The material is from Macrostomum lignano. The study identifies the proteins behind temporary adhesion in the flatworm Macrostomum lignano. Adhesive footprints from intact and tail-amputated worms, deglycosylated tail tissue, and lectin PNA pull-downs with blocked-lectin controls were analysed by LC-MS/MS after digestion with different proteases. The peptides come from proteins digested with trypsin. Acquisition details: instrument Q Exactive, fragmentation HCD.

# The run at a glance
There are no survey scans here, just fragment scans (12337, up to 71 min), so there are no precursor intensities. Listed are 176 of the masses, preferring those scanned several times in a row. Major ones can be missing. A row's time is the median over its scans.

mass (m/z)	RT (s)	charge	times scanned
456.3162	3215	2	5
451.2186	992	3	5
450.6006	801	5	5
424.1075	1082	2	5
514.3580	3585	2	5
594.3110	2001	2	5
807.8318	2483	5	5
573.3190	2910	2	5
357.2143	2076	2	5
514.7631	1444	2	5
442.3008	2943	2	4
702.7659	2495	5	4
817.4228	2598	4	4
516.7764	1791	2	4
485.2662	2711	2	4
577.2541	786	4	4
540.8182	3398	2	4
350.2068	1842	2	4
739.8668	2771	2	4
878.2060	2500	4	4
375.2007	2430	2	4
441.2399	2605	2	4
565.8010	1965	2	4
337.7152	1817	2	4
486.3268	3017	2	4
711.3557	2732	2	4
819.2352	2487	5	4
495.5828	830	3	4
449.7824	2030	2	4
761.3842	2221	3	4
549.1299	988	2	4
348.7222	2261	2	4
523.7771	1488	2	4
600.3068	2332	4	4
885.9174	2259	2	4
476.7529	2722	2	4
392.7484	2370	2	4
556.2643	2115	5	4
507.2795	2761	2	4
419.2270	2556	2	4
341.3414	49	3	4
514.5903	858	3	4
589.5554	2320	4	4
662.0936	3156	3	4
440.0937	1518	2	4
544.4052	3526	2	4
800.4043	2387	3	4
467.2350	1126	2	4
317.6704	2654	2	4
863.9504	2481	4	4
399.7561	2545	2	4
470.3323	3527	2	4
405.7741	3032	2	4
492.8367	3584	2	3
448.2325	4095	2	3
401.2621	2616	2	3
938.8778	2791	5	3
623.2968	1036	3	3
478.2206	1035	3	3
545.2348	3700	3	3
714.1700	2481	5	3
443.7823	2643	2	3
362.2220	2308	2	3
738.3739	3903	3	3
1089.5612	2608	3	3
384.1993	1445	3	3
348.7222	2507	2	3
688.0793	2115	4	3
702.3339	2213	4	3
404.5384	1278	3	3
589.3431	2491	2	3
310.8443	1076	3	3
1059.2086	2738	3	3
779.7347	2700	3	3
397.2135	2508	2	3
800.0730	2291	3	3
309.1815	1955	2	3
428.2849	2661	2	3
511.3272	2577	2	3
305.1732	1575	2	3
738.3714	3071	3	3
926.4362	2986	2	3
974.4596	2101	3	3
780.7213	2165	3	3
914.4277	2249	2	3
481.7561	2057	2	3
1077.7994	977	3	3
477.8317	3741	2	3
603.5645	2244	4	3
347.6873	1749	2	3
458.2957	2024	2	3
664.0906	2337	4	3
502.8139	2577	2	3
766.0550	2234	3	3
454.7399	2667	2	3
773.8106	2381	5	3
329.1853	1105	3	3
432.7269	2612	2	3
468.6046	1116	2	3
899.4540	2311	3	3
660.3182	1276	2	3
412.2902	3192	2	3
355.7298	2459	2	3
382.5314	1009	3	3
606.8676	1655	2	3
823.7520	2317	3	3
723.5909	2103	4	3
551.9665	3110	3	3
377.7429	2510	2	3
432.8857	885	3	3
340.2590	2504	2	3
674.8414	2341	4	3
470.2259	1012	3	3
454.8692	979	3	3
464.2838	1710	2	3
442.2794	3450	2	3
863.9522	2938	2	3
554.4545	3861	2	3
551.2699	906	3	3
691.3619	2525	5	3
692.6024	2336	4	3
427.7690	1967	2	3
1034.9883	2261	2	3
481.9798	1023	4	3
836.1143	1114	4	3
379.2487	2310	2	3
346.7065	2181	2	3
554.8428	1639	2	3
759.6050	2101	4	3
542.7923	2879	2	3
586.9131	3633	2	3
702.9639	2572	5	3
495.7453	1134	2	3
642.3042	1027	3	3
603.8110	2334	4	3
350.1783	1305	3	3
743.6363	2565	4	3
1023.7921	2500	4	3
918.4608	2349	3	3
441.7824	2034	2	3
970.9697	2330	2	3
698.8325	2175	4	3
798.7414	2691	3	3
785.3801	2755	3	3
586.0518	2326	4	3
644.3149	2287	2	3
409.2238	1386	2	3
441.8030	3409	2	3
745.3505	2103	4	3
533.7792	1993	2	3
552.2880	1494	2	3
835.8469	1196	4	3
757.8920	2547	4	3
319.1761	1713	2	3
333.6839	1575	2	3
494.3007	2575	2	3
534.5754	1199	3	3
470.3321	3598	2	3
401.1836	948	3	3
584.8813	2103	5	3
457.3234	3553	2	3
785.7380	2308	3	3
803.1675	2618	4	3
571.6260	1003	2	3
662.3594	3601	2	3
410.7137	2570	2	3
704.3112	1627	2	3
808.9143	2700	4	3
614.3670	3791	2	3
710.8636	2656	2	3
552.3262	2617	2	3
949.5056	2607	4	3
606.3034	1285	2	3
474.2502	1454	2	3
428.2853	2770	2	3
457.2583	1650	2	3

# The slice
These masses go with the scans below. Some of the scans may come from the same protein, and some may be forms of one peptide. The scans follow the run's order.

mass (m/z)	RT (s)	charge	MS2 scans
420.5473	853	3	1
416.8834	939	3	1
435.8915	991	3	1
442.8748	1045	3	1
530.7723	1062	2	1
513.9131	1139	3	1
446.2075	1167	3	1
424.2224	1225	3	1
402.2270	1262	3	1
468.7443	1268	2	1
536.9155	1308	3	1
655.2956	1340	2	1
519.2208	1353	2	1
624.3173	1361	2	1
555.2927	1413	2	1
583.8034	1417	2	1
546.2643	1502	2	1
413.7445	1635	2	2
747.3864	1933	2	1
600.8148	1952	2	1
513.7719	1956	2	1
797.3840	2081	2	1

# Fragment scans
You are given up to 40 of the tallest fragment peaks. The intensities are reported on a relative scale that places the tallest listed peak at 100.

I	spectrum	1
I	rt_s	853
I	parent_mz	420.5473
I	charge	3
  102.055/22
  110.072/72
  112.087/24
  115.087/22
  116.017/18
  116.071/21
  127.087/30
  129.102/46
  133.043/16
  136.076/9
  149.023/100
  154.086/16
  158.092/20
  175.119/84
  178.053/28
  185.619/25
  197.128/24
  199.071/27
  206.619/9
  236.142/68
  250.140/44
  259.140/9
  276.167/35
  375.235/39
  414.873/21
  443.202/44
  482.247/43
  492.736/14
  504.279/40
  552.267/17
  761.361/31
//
Top candidate: (cam)-RREPC(cam)EVTR
Match confidence: 75%
Fragment matches: 102.06 is imm(E) | 112.09 is imm(R-NH3) | 133.04 is imm(C(cam)) | 158.09 is y1-NH3 | 175.12 is y1 | 185.62 is b2++ | 250.14 is b3++ | 259.14 is y2-NH3 | 276.17 is y2 | 375.24 is y3 | 414.87 is p-NH3+++ | 443.20 is b6++ | 482.25 is b3-NH3 | 492.74 is b7++ | 504.28 is y4 | 761.36 is y6

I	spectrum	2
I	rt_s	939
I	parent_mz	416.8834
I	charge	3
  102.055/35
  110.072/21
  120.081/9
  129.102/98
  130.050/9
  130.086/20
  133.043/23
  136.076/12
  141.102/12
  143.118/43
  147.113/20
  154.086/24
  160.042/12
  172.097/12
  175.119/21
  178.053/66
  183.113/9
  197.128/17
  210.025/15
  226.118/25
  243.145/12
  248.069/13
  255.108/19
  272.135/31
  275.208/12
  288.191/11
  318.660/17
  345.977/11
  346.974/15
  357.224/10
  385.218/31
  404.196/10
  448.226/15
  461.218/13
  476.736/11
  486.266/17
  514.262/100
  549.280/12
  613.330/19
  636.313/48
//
Top candidate: DRIEVSC(cam)NKK
Match confidence: 99%
Fragment matches: 102.06 is imm(E) | 129.10 is y1-H2O | 130.09 is y1-NH3 | 133.04 is imm(C(cam)) | 147.11 is y1 | 255.11 is b2-NH3 | 272.14 is b2 | 275.21 is y2 | 318.66 is y5++ | 357.22 is a3 | 385.22 is b3 | 486.27 is a4 | 514.26 is b4 | 549.28 is y4 | 613.33 is b5 | 636.31 is y5

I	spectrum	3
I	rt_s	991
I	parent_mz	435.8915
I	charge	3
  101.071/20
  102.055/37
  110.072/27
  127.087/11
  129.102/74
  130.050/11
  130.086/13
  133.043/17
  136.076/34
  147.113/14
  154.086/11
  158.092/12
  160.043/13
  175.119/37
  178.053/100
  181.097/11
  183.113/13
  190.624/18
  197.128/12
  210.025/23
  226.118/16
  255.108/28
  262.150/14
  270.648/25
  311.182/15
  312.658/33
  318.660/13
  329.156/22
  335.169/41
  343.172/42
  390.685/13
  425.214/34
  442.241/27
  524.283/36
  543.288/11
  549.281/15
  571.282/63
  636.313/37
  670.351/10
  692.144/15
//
Against scan 2, this peptide measures about 57.02 Da heavier. Shared peaks include that scan's y1, y4, y5 and y5++. Moved by the same mass: scan 2's b2 to 329.16, b3 to 442.24, b4 to 571.28, b5 to 670.35.
Top candidate: (cam)-DRIEVSC(cam)NKK
Match confidence: 55%
Runners-up: D(cam)RIEVSC(cam)NKK, 10%
Localization is not certain.
Fragment matches, assuming the first: 102.06 is imm(E) | 129.10 is y1-H2O | 130.09 is y1-NH3 | 133.04 is imm(C(cam)) | 147.11 is y1 | 318.66 is y5++ | 329.16 is b2 | 425.21 is b3-NH3 | 442.24 is b3 | 543.29 is a4 | 549.28 is y4 | 571.28 is b4 | 636.31 is y5 | 670.35 is b5

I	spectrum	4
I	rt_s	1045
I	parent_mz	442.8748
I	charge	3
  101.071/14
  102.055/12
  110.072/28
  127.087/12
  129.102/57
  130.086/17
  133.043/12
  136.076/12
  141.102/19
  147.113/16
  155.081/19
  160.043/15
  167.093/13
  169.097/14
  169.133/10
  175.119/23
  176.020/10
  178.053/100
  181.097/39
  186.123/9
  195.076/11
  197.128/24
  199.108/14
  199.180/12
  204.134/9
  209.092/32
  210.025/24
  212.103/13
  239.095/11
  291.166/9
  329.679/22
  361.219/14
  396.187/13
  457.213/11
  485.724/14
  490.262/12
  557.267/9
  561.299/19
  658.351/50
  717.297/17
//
Top candidate: QEVGPVC(cam)HESGK
Match confidence: 99%
Fragment matches: 101.07 is a1 | 102.06 is imm(E) | 110.07 is imm(H) | 129.10 is y1-H2O | 130.09 is y1-NH3 | 133.04 is imm(C(cam)) | 147.11 is y1 | 186.12 is y2-H2O | 204.13 is y2 | 291.17 is y3 | 396.19 is b4-H2O | 457.21 is y8++ | 485.72 is y9++ | 557.27 is y5 | 717.30 is y6
Likely interfering peptide: EPPAESVR (2+, m/z 442.73): 175.12 is y1 | 361.22 is y3 | 490.26 is y4 | 561.30 is y5 | 658.35 is y6

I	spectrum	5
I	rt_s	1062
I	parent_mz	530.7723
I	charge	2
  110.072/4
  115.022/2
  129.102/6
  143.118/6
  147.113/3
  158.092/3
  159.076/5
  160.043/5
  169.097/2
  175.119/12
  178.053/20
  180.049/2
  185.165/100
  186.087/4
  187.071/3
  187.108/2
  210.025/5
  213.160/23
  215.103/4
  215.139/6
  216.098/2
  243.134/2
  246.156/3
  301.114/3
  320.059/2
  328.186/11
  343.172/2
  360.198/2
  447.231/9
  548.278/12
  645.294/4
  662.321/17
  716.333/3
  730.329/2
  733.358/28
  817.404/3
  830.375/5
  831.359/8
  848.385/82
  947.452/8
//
Top candidate: LVDANTSNAR
Match confidence: 99%
Fragment matches: 158.09 is y1-NH3 | 159.08 is int(DA-CO) | 175.12 is y1 | 185.17 is a2 | 186.09 is int(AN) | 187.07 is int(DA) | 187.11 is int(VD-CO) | 213.16 is b2 | 215.10 is int(VD) | 216.10 is int(NT) | 246.16 is y2 | 301.11 is int(DAN) | 328.19 is b3 | 343.17 is y3-NH3 | 360.20 is y3 | 447.23 is y4 | 548.28 is y5 | 645.29 is y6-NH3 | 662.32 is y6 | 716.33 is y7-NH3 | 733.36 is y7 | 830.38 is y8-H2O | 831.36 is y8-NH3 | 848.39 is y8 | 947.45 is y9

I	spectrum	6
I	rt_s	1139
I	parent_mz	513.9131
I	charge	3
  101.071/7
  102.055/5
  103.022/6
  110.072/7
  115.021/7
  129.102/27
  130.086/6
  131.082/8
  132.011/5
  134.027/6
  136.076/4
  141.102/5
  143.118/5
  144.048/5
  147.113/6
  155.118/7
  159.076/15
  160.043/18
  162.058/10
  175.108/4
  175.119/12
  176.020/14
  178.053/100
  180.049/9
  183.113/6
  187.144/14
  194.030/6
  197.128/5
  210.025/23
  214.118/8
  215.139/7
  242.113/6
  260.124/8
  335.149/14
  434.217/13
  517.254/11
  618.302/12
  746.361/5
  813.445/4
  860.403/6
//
Top candidate: no confident match

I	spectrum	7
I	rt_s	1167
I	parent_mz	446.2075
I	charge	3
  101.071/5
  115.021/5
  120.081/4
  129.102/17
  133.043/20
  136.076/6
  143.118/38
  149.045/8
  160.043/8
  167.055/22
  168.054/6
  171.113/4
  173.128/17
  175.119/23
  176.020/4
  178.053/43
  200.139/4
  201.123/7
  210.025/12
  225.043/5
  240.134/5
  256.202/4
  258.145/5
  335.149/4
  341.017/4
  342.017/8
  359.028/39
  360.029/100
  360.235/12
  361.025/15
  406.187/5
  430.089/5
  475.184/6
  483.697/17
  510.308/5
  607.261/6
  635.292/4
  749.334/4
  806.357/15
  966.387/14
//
Top candidate: LSGIC(cam)GNC(cam)DGKR
Match confidence: 99%
Fragment matches: 133.04 is imm(C(cam)) | 173.13 is a2 | 175.12 is y1 | 201.12 is b2 | 240.13 is b3-H2O | 258.15 is b3 | 360.24 is y3 | 475.18 is y8-NH3++ | 483.70 is y8++ | 635.29 is y5 | 749.33 is y6 | 806.36 is y7 | 966.39 is y8

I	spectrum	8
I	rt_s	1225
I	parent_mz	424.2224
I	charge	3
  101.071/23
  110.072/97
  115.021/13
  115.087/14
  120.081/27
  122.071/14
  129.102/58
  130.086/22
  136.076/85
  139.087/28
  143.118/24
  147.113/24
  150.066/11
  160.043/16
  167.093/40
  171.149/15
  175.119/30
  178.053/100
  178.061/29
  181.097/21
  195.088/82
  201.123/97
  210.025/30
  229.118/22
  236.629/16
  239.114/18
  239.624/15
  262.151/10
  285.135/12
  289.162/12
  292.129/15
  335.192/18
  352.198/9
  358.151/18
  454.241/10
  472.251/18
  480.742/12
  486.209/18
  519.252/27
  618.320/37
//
Top candidate: GHYQVTIHTSK
Match confidence: 99%
Fragment matches: 101.07 is imm(Q) | 110.07 is imm(H) | 129.10 is y1-H2O | 130.09 is y1-NH3 | 136.08 is imm(Y) | 147.11 is y1 | 167.09 is a2 | 195.09 is b2 | 201.12 is int(VT) | 236.63 is y4++ | 239.11 is int(HT) | 292.13 is int(YQ) | 335.19 is y3 | 352.20 is int(TIH) | 358.15 is b3 | 454.24 is y4-H2O | 472.25 is y4 | 486.21 is b4

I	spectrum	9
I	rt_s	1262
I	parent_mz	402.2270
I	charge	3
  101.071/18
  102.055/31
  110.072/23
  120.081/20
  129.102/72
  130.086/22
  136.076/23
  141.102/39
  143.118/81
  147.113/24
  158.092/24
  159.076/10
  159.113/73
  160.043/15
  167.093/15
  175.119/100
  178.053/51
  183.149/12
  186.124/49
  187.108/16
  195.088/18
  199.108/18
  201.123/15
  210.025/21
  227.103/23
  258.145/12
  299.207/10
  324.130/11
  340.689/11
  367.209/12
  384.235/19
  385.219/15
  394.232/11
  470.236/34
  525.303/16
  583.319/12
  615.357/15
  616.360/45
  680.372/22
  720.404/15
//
Top candidate: (cam)-KLPEPIGHEK
Match confidence: 50%
Runners-up: K(cam)LPEPIGHEK, 35%
Localization is not certain.
Fragment matches, assuming the first: 102.06 is imm(E) | 110.07 is imm(H) | 129.10 is y1-H2O | 130.09 is y1-NH3 | 141.10 is b2-H2O++ | 147.11 is y1 | 186.12 is b1 | 258.15 is y2-H2O | 299.21 is b2 | 324.13 is int(GHE) | 340.69 is y6++ | 470.24 is y4 | 525.30 is b4 | 583.32 is y5 | 680.37 is y6

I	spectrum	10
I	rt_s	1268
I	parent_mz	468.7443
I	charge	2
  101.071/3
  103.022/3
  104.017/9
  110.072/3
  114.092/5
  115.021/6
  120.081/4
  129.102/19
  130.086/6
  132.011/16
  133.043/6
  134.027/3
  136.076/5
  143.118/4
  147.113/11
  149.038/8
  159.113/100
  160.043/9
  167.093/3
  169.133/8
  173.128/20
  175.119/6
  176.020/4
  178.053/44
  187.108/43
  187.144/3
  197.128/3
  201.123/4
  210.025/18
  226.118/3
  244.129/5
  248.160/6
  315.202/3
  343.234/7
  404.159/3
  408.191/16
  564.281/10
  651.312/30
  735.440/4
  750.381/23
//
Top candidate: SVVSGVC(cam)TK
Match confidence: 99%
Fragment matches: 129.10 is y1-H2O | 130.09 is y1-NH3 | 133.04 is imm(C(cam)) | 147.11 is y1 | 159.11 is a2 | 187.11 is b2 | 226.12 is int(VSG-H2O) | 244.13 is int(VSG) | 248.16 is y2 | 404.16 is int(SGVC(cam)) | 408.19 is y3 | 564.28 is y5 | 651.31 is y6 | 750.38 is y7

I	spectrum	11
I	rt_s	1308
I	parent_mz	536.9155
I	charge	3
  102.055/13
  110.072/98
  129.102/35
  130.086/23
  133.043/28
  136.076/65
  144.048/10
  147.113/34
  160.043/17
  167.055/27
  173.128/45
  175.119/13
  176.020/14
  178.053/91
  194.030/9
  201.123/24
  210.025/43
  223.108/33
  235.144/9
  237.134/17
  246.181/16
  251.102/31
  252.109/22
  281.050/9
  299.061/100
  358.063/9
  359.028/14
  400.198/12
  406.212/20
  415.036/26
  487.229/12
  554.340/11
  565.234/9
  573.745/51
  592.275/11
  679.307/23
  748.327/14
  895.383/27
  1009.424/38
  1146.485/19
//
Top candidate: ISYVHNSESGEC(cam)VK
Match confidence: 99%
Fragment matches: 102.06 is imm(E) | 110.07 is imm(H) | 129.10 is y1-H2O | 130.09 is y1-NH3 | 133.04 is imm(C(cam)) | 136.08 is imm(Y) | 147.11 is y1 | 173.13 is a2 | 201.12 is b2 | 223.11 is int(SY-CO) | 237.13 is int(VH) | 246.18 is y2 | 251.10 is int(SY) | 252.11 is int(HN) | 400.20 is int(YVH) | 406.21 is y3 | 487.23 is int(SYVH) | 565.23 is y10-NH3++ | 573.75 is y10++ | 592.28 is y5 | 679.31 is y6 | 748.33 is y13++ | 895.38 is y8 | 1009.42 is y9 | 1146.49 is y10

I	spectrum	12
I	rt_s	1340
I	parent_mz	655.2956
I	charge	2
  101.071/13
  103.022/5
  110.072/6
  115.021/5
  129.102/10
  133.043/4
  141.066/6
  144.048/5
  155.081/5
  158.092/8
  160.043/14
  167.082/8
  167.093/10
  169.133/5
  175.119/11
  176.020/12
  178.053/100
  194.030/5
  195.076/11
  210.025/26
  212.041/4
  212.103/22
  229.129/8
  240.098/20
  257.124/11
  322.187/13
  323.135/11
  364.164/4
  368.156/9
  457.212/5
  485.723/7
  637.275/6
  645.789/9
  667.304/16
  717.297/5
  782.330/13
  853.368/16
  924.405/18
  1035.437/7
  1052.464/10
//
Relative to scan 4, this peptide measures about 17.03 Da lighter. Recurring here: that scan's y6, y8++ and y9++.
Top candidate: (pyro)-QEVGPVC(cam)HESGK
Match confidence: 90%
Fragment matches: 101.07 is imm(Q) | 110.07 is imm(H) | 129.10 is y1-H2O | 133.04 is imm(C(cam)) | 457.21 is y8++ | 485.72 is y9++ | 717.30 is y6 | 1052.46 is y10-NH3

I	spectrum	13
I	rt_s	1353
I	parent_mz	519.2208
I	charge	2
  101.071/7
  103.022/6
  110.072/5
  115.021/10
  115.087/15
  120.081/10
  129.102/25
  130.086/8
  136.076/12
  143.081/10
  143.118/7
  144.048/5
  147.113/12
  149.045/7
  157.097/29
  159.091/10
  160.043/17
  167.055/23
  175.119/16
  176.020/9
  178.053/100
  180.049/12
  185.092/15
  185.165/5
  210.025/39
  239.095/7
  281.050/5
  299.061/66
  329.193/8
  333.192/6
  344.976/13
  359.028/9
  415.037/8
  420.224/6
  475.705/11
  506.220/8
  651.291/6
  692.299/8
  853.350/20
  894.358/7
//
Top candidate: SPSDC(cam)ASWK
Match confidence: 99%
Fragment matches: 129.10 is y1-H2O | 130.09 is y1-NH3 | 147.11 is y1 | 157.10 is a2 | 159.09 is imm(W) | 185.09 is b2 | 333.19 is y2 | 420.22 is y3 | 475.71 is y8++ | 651.29 is y5 | 853.35 is y7

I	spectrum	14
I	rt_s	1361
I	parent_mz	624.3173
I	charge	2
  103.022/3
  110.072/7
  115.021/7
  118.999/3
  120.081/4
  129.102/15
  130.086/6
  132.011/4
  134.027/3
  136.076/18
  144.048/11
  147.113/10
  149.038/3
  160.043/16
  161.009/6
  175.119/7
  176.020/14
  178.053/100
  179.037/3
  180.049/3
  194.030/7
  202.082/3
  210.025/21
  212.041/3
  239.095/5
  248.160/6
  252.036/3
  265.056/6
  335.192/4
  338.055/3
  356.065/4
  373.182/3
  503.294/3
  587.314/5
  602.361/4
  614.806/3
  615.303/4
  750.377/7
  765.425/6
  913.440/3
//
Top candidate: RTDTIYYSTK
Match confidence: 99%
Fragment matches: 129.10 is y1-H2O | 130.09 is y1-NH3 | 136.08 is imm(Y) | 147.11 is y1 | 248.16 is y2 | 335.19 is y3 | 373.18 is b3 | 587.31 is b5 | 750.38 is b6 | 913.44 is b7

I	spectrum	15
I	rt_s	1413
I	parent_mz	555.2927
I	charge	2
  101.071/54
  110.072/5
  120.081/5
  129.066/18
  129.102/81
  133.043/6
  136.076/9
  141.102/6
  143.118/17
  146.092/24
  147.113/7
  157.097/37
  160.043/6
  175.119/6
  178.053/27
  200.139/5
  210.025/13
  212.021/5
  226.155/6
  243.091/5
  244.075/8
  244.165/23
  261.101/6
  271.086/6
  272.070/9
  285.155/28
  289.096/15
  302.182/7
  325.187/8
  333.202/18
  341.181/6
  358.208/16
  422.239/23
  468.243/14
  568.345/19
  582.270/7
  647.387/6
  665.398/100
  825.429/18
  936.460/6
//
Top candidate: GVQC(cam)PPINPK
Match confidence: 99%
Fragment matches: 101.07 is imm(Q) | 129.10 is a2 | 133.04 is imm(C(cam)) | 147.11 is y1 | 157.10 is b2 | 226.16 is y2-H2O | 244.17 is y2 | 261.10 is int(QC(cam)-CO) | 285.16 is b3 | 289.10 is int(QC(cam)) | 325.19 is int(PIN) | 333.20 is y6++ | 341.18 is y3-NH3 | 358.21 is y3 | 422.24 is int(PPIN) | 568.35 is y5 | 665.40 is y6 | 825.43 is y7 | 936.46 is y8-NH3

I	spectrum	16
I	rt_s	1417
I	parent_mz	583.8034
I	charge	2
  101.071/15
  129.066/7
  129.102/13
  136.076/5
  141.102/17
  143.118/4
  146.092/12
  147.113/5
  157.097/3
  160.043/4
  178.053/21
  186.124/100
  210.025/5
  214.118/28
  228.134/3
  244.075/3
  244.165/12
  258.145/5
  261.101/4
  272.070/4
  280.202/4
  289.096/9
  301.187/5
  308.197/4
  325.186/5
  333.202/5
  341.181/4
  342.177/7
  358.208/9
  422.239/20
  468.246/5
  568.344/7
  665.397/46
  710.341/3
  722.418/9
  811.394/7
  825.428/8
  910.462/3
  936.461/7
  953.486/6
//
Compared with scan 15, the neutral mass is about 57.02 Da heavier. Shared peaks include scan 15's y1, y2, y3, y5, y6, y6++ and y7. Moved by the same mass: scan 15's b2 to 214.12, b3 to 342.18.
Top candidate: (cam)-GVQC(cam)PPINPK
Match confidence: 70%
Fragment matches: 101.07 is imm(Q) | 129.10 is y1-H2O | 147.11 is y1 | 186.12 is a2 | 214.12 is b2 | 228.13 is int(VQ) | 244.17 is y2 | 261.10 is int(QC(cam)-CO) | 289.10 is int(QC(cam)) | 308.20 is int(PPI) | 325.19 is int(PIN) | 333.20 is y6++ | 341.18 is y3-NH3 | 342.18 is b3 | 358.21 is y3 | 422.24 is int(PPIN) | 568.34 is y5 | 665.40 is y6 | 825.43 is y7 | 936.46 is y8-NH3 | 953.49 is y8

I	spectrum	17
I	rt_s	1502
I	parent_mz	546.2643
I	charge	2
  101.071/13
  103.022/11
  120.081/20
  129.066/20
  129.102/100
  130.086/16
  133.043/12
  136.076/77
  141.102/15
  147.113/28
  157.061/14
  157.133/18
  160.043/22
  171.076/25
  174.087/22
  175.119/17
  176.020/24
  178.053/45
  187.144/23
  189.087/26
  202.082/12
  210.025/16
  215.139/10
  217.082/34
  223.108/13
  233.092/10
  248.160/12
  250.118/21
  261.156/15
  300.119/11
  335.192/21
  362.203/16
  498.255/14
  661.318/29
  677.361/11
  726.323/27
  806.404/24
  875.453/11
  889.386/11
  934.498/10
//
Against scan 14, the neutral mass is about 156.11 Da lighter. Recurring here: scan 14's y1, y2 and y3. Moved by the same mass: scan 14's b3 to 217.08 (b2 here).
Top candidate: TDTIYYSTK
Match confidence: 99%
Fragment matches: 129.10 is y1-H2O | 130.09 is y1-NH3 | 136.08 is imm(Y) | 147.11 is y1 | 189.09 is a2 | 217.08 is b2 | 248.16 is y2 | 300.12 is b3-H2O | 335.19 is y3 | 498.26 is y4 | 661.32 is y5 | 875.45 is y7
Likely interfering peptide: NSYGC(cam)FTGGK (2+, m/z 545.73): 202.08 is b2 | 261.16 is y3 | 362.20 is y4 | 726.32 is y7 | 889.39 is y8

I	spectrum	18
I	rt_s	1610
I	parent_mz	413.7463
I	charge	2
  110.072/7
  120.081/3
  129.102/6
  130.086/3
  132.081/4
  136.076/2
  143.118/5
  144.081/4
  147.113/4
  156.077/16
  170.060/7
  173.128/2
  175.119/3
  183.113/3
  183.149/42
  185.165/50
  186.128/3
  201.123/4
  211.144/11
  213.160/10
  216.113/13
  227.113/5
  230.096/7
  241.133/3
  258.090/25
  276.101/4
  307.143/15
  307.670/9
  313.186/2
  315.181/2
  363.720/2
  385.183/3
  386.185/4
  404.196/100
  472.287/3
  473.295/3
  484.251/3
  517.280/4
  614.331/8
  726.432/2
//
Top candidate: LVPIPC(cam)K
Match confidence: 99%
Fragment matches: 129.10 is y1-H2O | 130.09 is y1-NH3 | 147.11 is y1 | 183.15 is int(PI-CO) | 185.17 is a2 | 211.14 is int(PI) | 213.16 is b2 | 230.10 is int(PC(cam)-CO) | 258.09 is int(PC(cam)) | 307.14 is y2 | 307.67 is y5++ | 386.19 is y3-H2O | 404.20 is y3 | 517.28 is y4 | 614.33 is y5

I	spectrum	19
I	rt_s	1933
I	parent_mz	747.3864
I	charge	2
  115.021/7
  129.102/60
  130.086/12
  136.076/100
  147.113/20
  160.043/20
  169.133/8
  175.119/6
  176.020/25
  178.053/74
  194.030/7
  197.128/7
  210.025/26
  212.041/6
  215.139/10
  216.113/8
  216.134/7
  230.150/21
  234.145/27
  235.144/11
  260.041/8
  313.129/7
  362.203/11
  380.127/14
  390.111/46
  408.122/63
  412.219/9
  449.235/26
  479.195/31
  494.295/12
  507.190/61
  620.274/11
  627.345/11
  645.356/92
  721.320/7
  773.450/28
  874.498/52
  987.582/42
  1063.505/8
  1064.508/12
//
Top candidate: C(pyrocam)TYVLTKPVSGASK
Match confidence: 70%
Fragment matches: 129.10 is y1-H2O | 130.09 is y1-NH3 | 136.08 is imm(Y) | 147.11 is y1 | 169.13 is int(PV-CO) | 197.13 is int(PV) | 215.14 is int(LT) | 216.13 is y2-H2O | 230.15 is int(TK) | 234.15 is y2 | 362.20 is y4 | 380.13 is a3 | 390.11 is b3-H2O | 408.12 is b3 | 412.22 is int(PVSGA) | 449.24 is y5 | 479.20 is a4 | 494.30 is y10++ | 507.19 is b4 | 620.27 is b5 | 627.35 is y7-H2O | 645.36 is y7 | 721.32 is b6 | 773.45 is y8 | 874.50 is y9 | 987.58 is y10

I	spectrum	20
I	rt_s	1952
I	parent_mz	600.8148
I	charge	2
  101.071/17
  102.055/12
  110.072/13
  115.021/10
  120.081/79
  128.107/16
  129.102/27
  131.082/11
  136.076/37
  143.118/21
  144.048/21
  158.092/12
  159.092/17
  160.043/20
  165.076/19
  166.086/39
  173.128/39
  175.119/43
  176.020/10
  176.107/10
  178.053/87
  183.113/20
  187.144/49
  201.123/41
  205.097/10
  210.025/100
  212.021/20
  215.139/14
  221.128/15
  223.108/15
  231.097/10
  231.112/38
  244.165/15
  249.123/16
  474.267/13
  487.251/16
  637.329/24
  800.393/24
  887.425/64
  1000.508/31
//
Top candidate: VTISYYAVER
Match confidence: 99%
Fragment matches: 102.06 is imm(E) | 136.08 is imm(Y) | 158.09 is y1-NH3 | 173.13 is a2 | 175.12 is y1 | 183.11 is b2-H2O | 201.12 is b2 | 474.27 is y4 | 637.33 is y5 | 800.39 is y6 | 887.43 is y7 | 1000.51 is y8

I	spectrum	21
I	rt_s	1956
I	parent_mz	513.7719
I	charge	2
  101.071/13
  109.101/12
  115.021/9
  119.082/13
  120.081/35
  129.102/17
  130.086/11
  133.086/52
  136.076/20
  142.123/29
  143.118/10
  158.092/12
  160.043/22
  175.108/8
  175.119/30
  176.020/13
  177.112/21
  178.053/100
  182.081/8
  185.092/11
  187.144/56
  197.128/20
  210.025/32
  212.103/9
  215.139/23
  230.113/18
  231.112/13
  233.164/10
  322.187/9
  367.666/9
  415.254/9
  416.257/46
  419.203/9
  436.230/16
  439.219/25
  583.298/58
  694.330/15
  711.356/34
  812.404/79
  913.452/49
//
Top candidate: ITTQFNFR
Match confidence: 99%
Fragment matches: 101.07 is imm(Q) | 120.08 is imm(F) | 158.09 is y1-NH3 | 175.12 is y1 | 187.14 is a2 | 197.13 is b2-H2O | 212.10 is int(TQ-H2O) | 215.14 is b2 | 230.11 is int(TQ) | 322.19 is y2 | 419.20 is y3-NH3 | 436.23 is y3 | 583.30 is y4 | 694.33 is y5-NH3 | 711.36 is y5 | 812.40 is y6 | 913.45 is y7

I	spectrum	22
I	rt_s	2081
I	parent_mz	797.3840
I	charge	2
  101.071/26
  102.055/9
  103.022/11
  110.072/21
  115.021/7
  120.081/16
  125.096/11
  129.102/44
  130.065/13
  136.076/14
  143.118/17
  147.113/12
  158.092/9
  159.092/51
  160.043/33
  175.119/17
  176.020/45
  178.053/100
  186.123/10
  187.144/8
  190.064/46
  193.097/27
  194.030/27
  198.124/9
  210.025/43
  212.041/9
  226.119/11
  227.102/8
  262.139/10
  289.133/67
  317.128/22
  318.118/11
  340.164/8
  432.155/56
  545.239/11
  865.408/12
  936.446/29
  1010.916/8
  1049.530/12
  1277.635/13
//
Top candidate: (cam)-C(cam)VDLIATNTC(cam)LEK
Match confidence: 65%
Fragment matches: 102.06 is imm(E) | 129.10 is y1-H2O | 147.11 is y1 | 190.06 is a1 | 289.13 is a2 | 317.13 is b2 | 432.16 is b3 | 545.24 is b4 | 865.41 is y7 | 936.45 is y8 | 1049.53 is y9 | 1277.64 is y11

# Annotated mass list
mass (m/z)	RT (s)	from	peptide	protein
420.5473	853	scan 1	(cam)-RREPC(cam)EVTR (uncertain)	VWFD domain-containing protein (A0A267H9D8), if the peptide is right
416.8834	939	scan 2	DRIEVSC(cam)NKK	VWFD domain-containing protein (A0A267H9D8)
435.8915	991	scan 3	(cam)-DRIEVSC(cam)NKK (uncertain)	VWFD domain-containing protein (A0A267H9D8), if the peptide is right
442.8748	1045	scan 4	QEVGPVC(cam)HESGK	VWFD domain-containing protein (A0A267H9D8)
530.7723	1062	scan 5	LVDANTSNAR	VWFD domain-containing protein (A0A267H9D8)
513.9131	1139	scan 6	unlabelled	-
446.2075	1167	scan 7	LSGIC(cam)GNC(cam)DGKR	VWFD domain-containing protein (A0A267H9D8)
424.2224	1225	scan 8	GHYQVTIHTSK	VWFD domain-containing protein (A0A267H9D8)
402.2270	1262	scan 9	(cam)-KLPEPIGHEK (site uncertain)	VWFD domain-containing protein (A0A267H9D8)
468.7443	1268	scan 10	SVVSGVC(cam)TK	VWFD domain-containing protein (A0A267H9D8)
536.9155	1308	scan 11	ISYVHNSESGEC(cam)VK	VWFD domain-containing protein (A0A267H9D8)
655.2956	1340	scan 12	(pyro)-QEVGPVC(cam)HESGK	VWFD domain-containing protein (A0A267H9D8)
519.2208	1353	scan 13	SPSDC(cam)ASWK	VWFD domain-containing protein (A0A267H9D8)
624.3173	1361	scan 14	RTDTIYYSTK	VWFD domain-containing protein (A0A267H9D8)
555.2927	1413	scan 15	GVQC(cam)PPINPK	VWFD domain-containing protein (A0A267H9D8)
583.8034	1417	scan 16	(cam)-GVQC(cam)PPINPK (uncertain)	VWFD domain-containing protein (A0A267H9D8), if the peptide is right
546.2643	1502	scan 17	TDTIYYSTK	VWFD domain-containing protein (A0A267H9D8)
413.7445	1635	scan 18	LVPIPC(cam)K	VWFD domain-containing protein (A0A267H9D8)
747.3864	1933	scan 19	C(pyrocam)TYVLTKPVSGASK (uncertain)	VWFD domain-containing protein (A0A267H9D8), if the peptide is right
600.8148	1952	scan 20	VTISYYAVER	VWFD domain-containing protein (A0A267H9D8)
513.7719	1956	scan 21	ITTQFNFR	VWFD domain-containing protein (A0A267H9D8)
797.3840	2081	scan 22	(cam)-C(cam)VDLIATNTC(cam)LEK (uncertain)	VWFD domain-containing protein (A0A267H9D8), if the peptide is right

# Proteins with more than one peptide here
- Scans 2, 4, 5, 7, 8, 9, 10, 11, 12, 13, 14, 15, 17, 18, 20 and 21: 15 peptides of VWFD domain-containing protein (BOX15_Mlig026472g1, A0A267H9D8). These scans cover residues 217-228, 425-433, 528-536, 846-859, 897-906, 1045-1056, 1083-1089, 1279-1288, 1293-1300, 1489-1499, 1635-1644, 1685-1694, 1751-1760 and 1806-1815 of its 3797 residues. Scans 1, 3, 16, 19 and 22 may belong here too.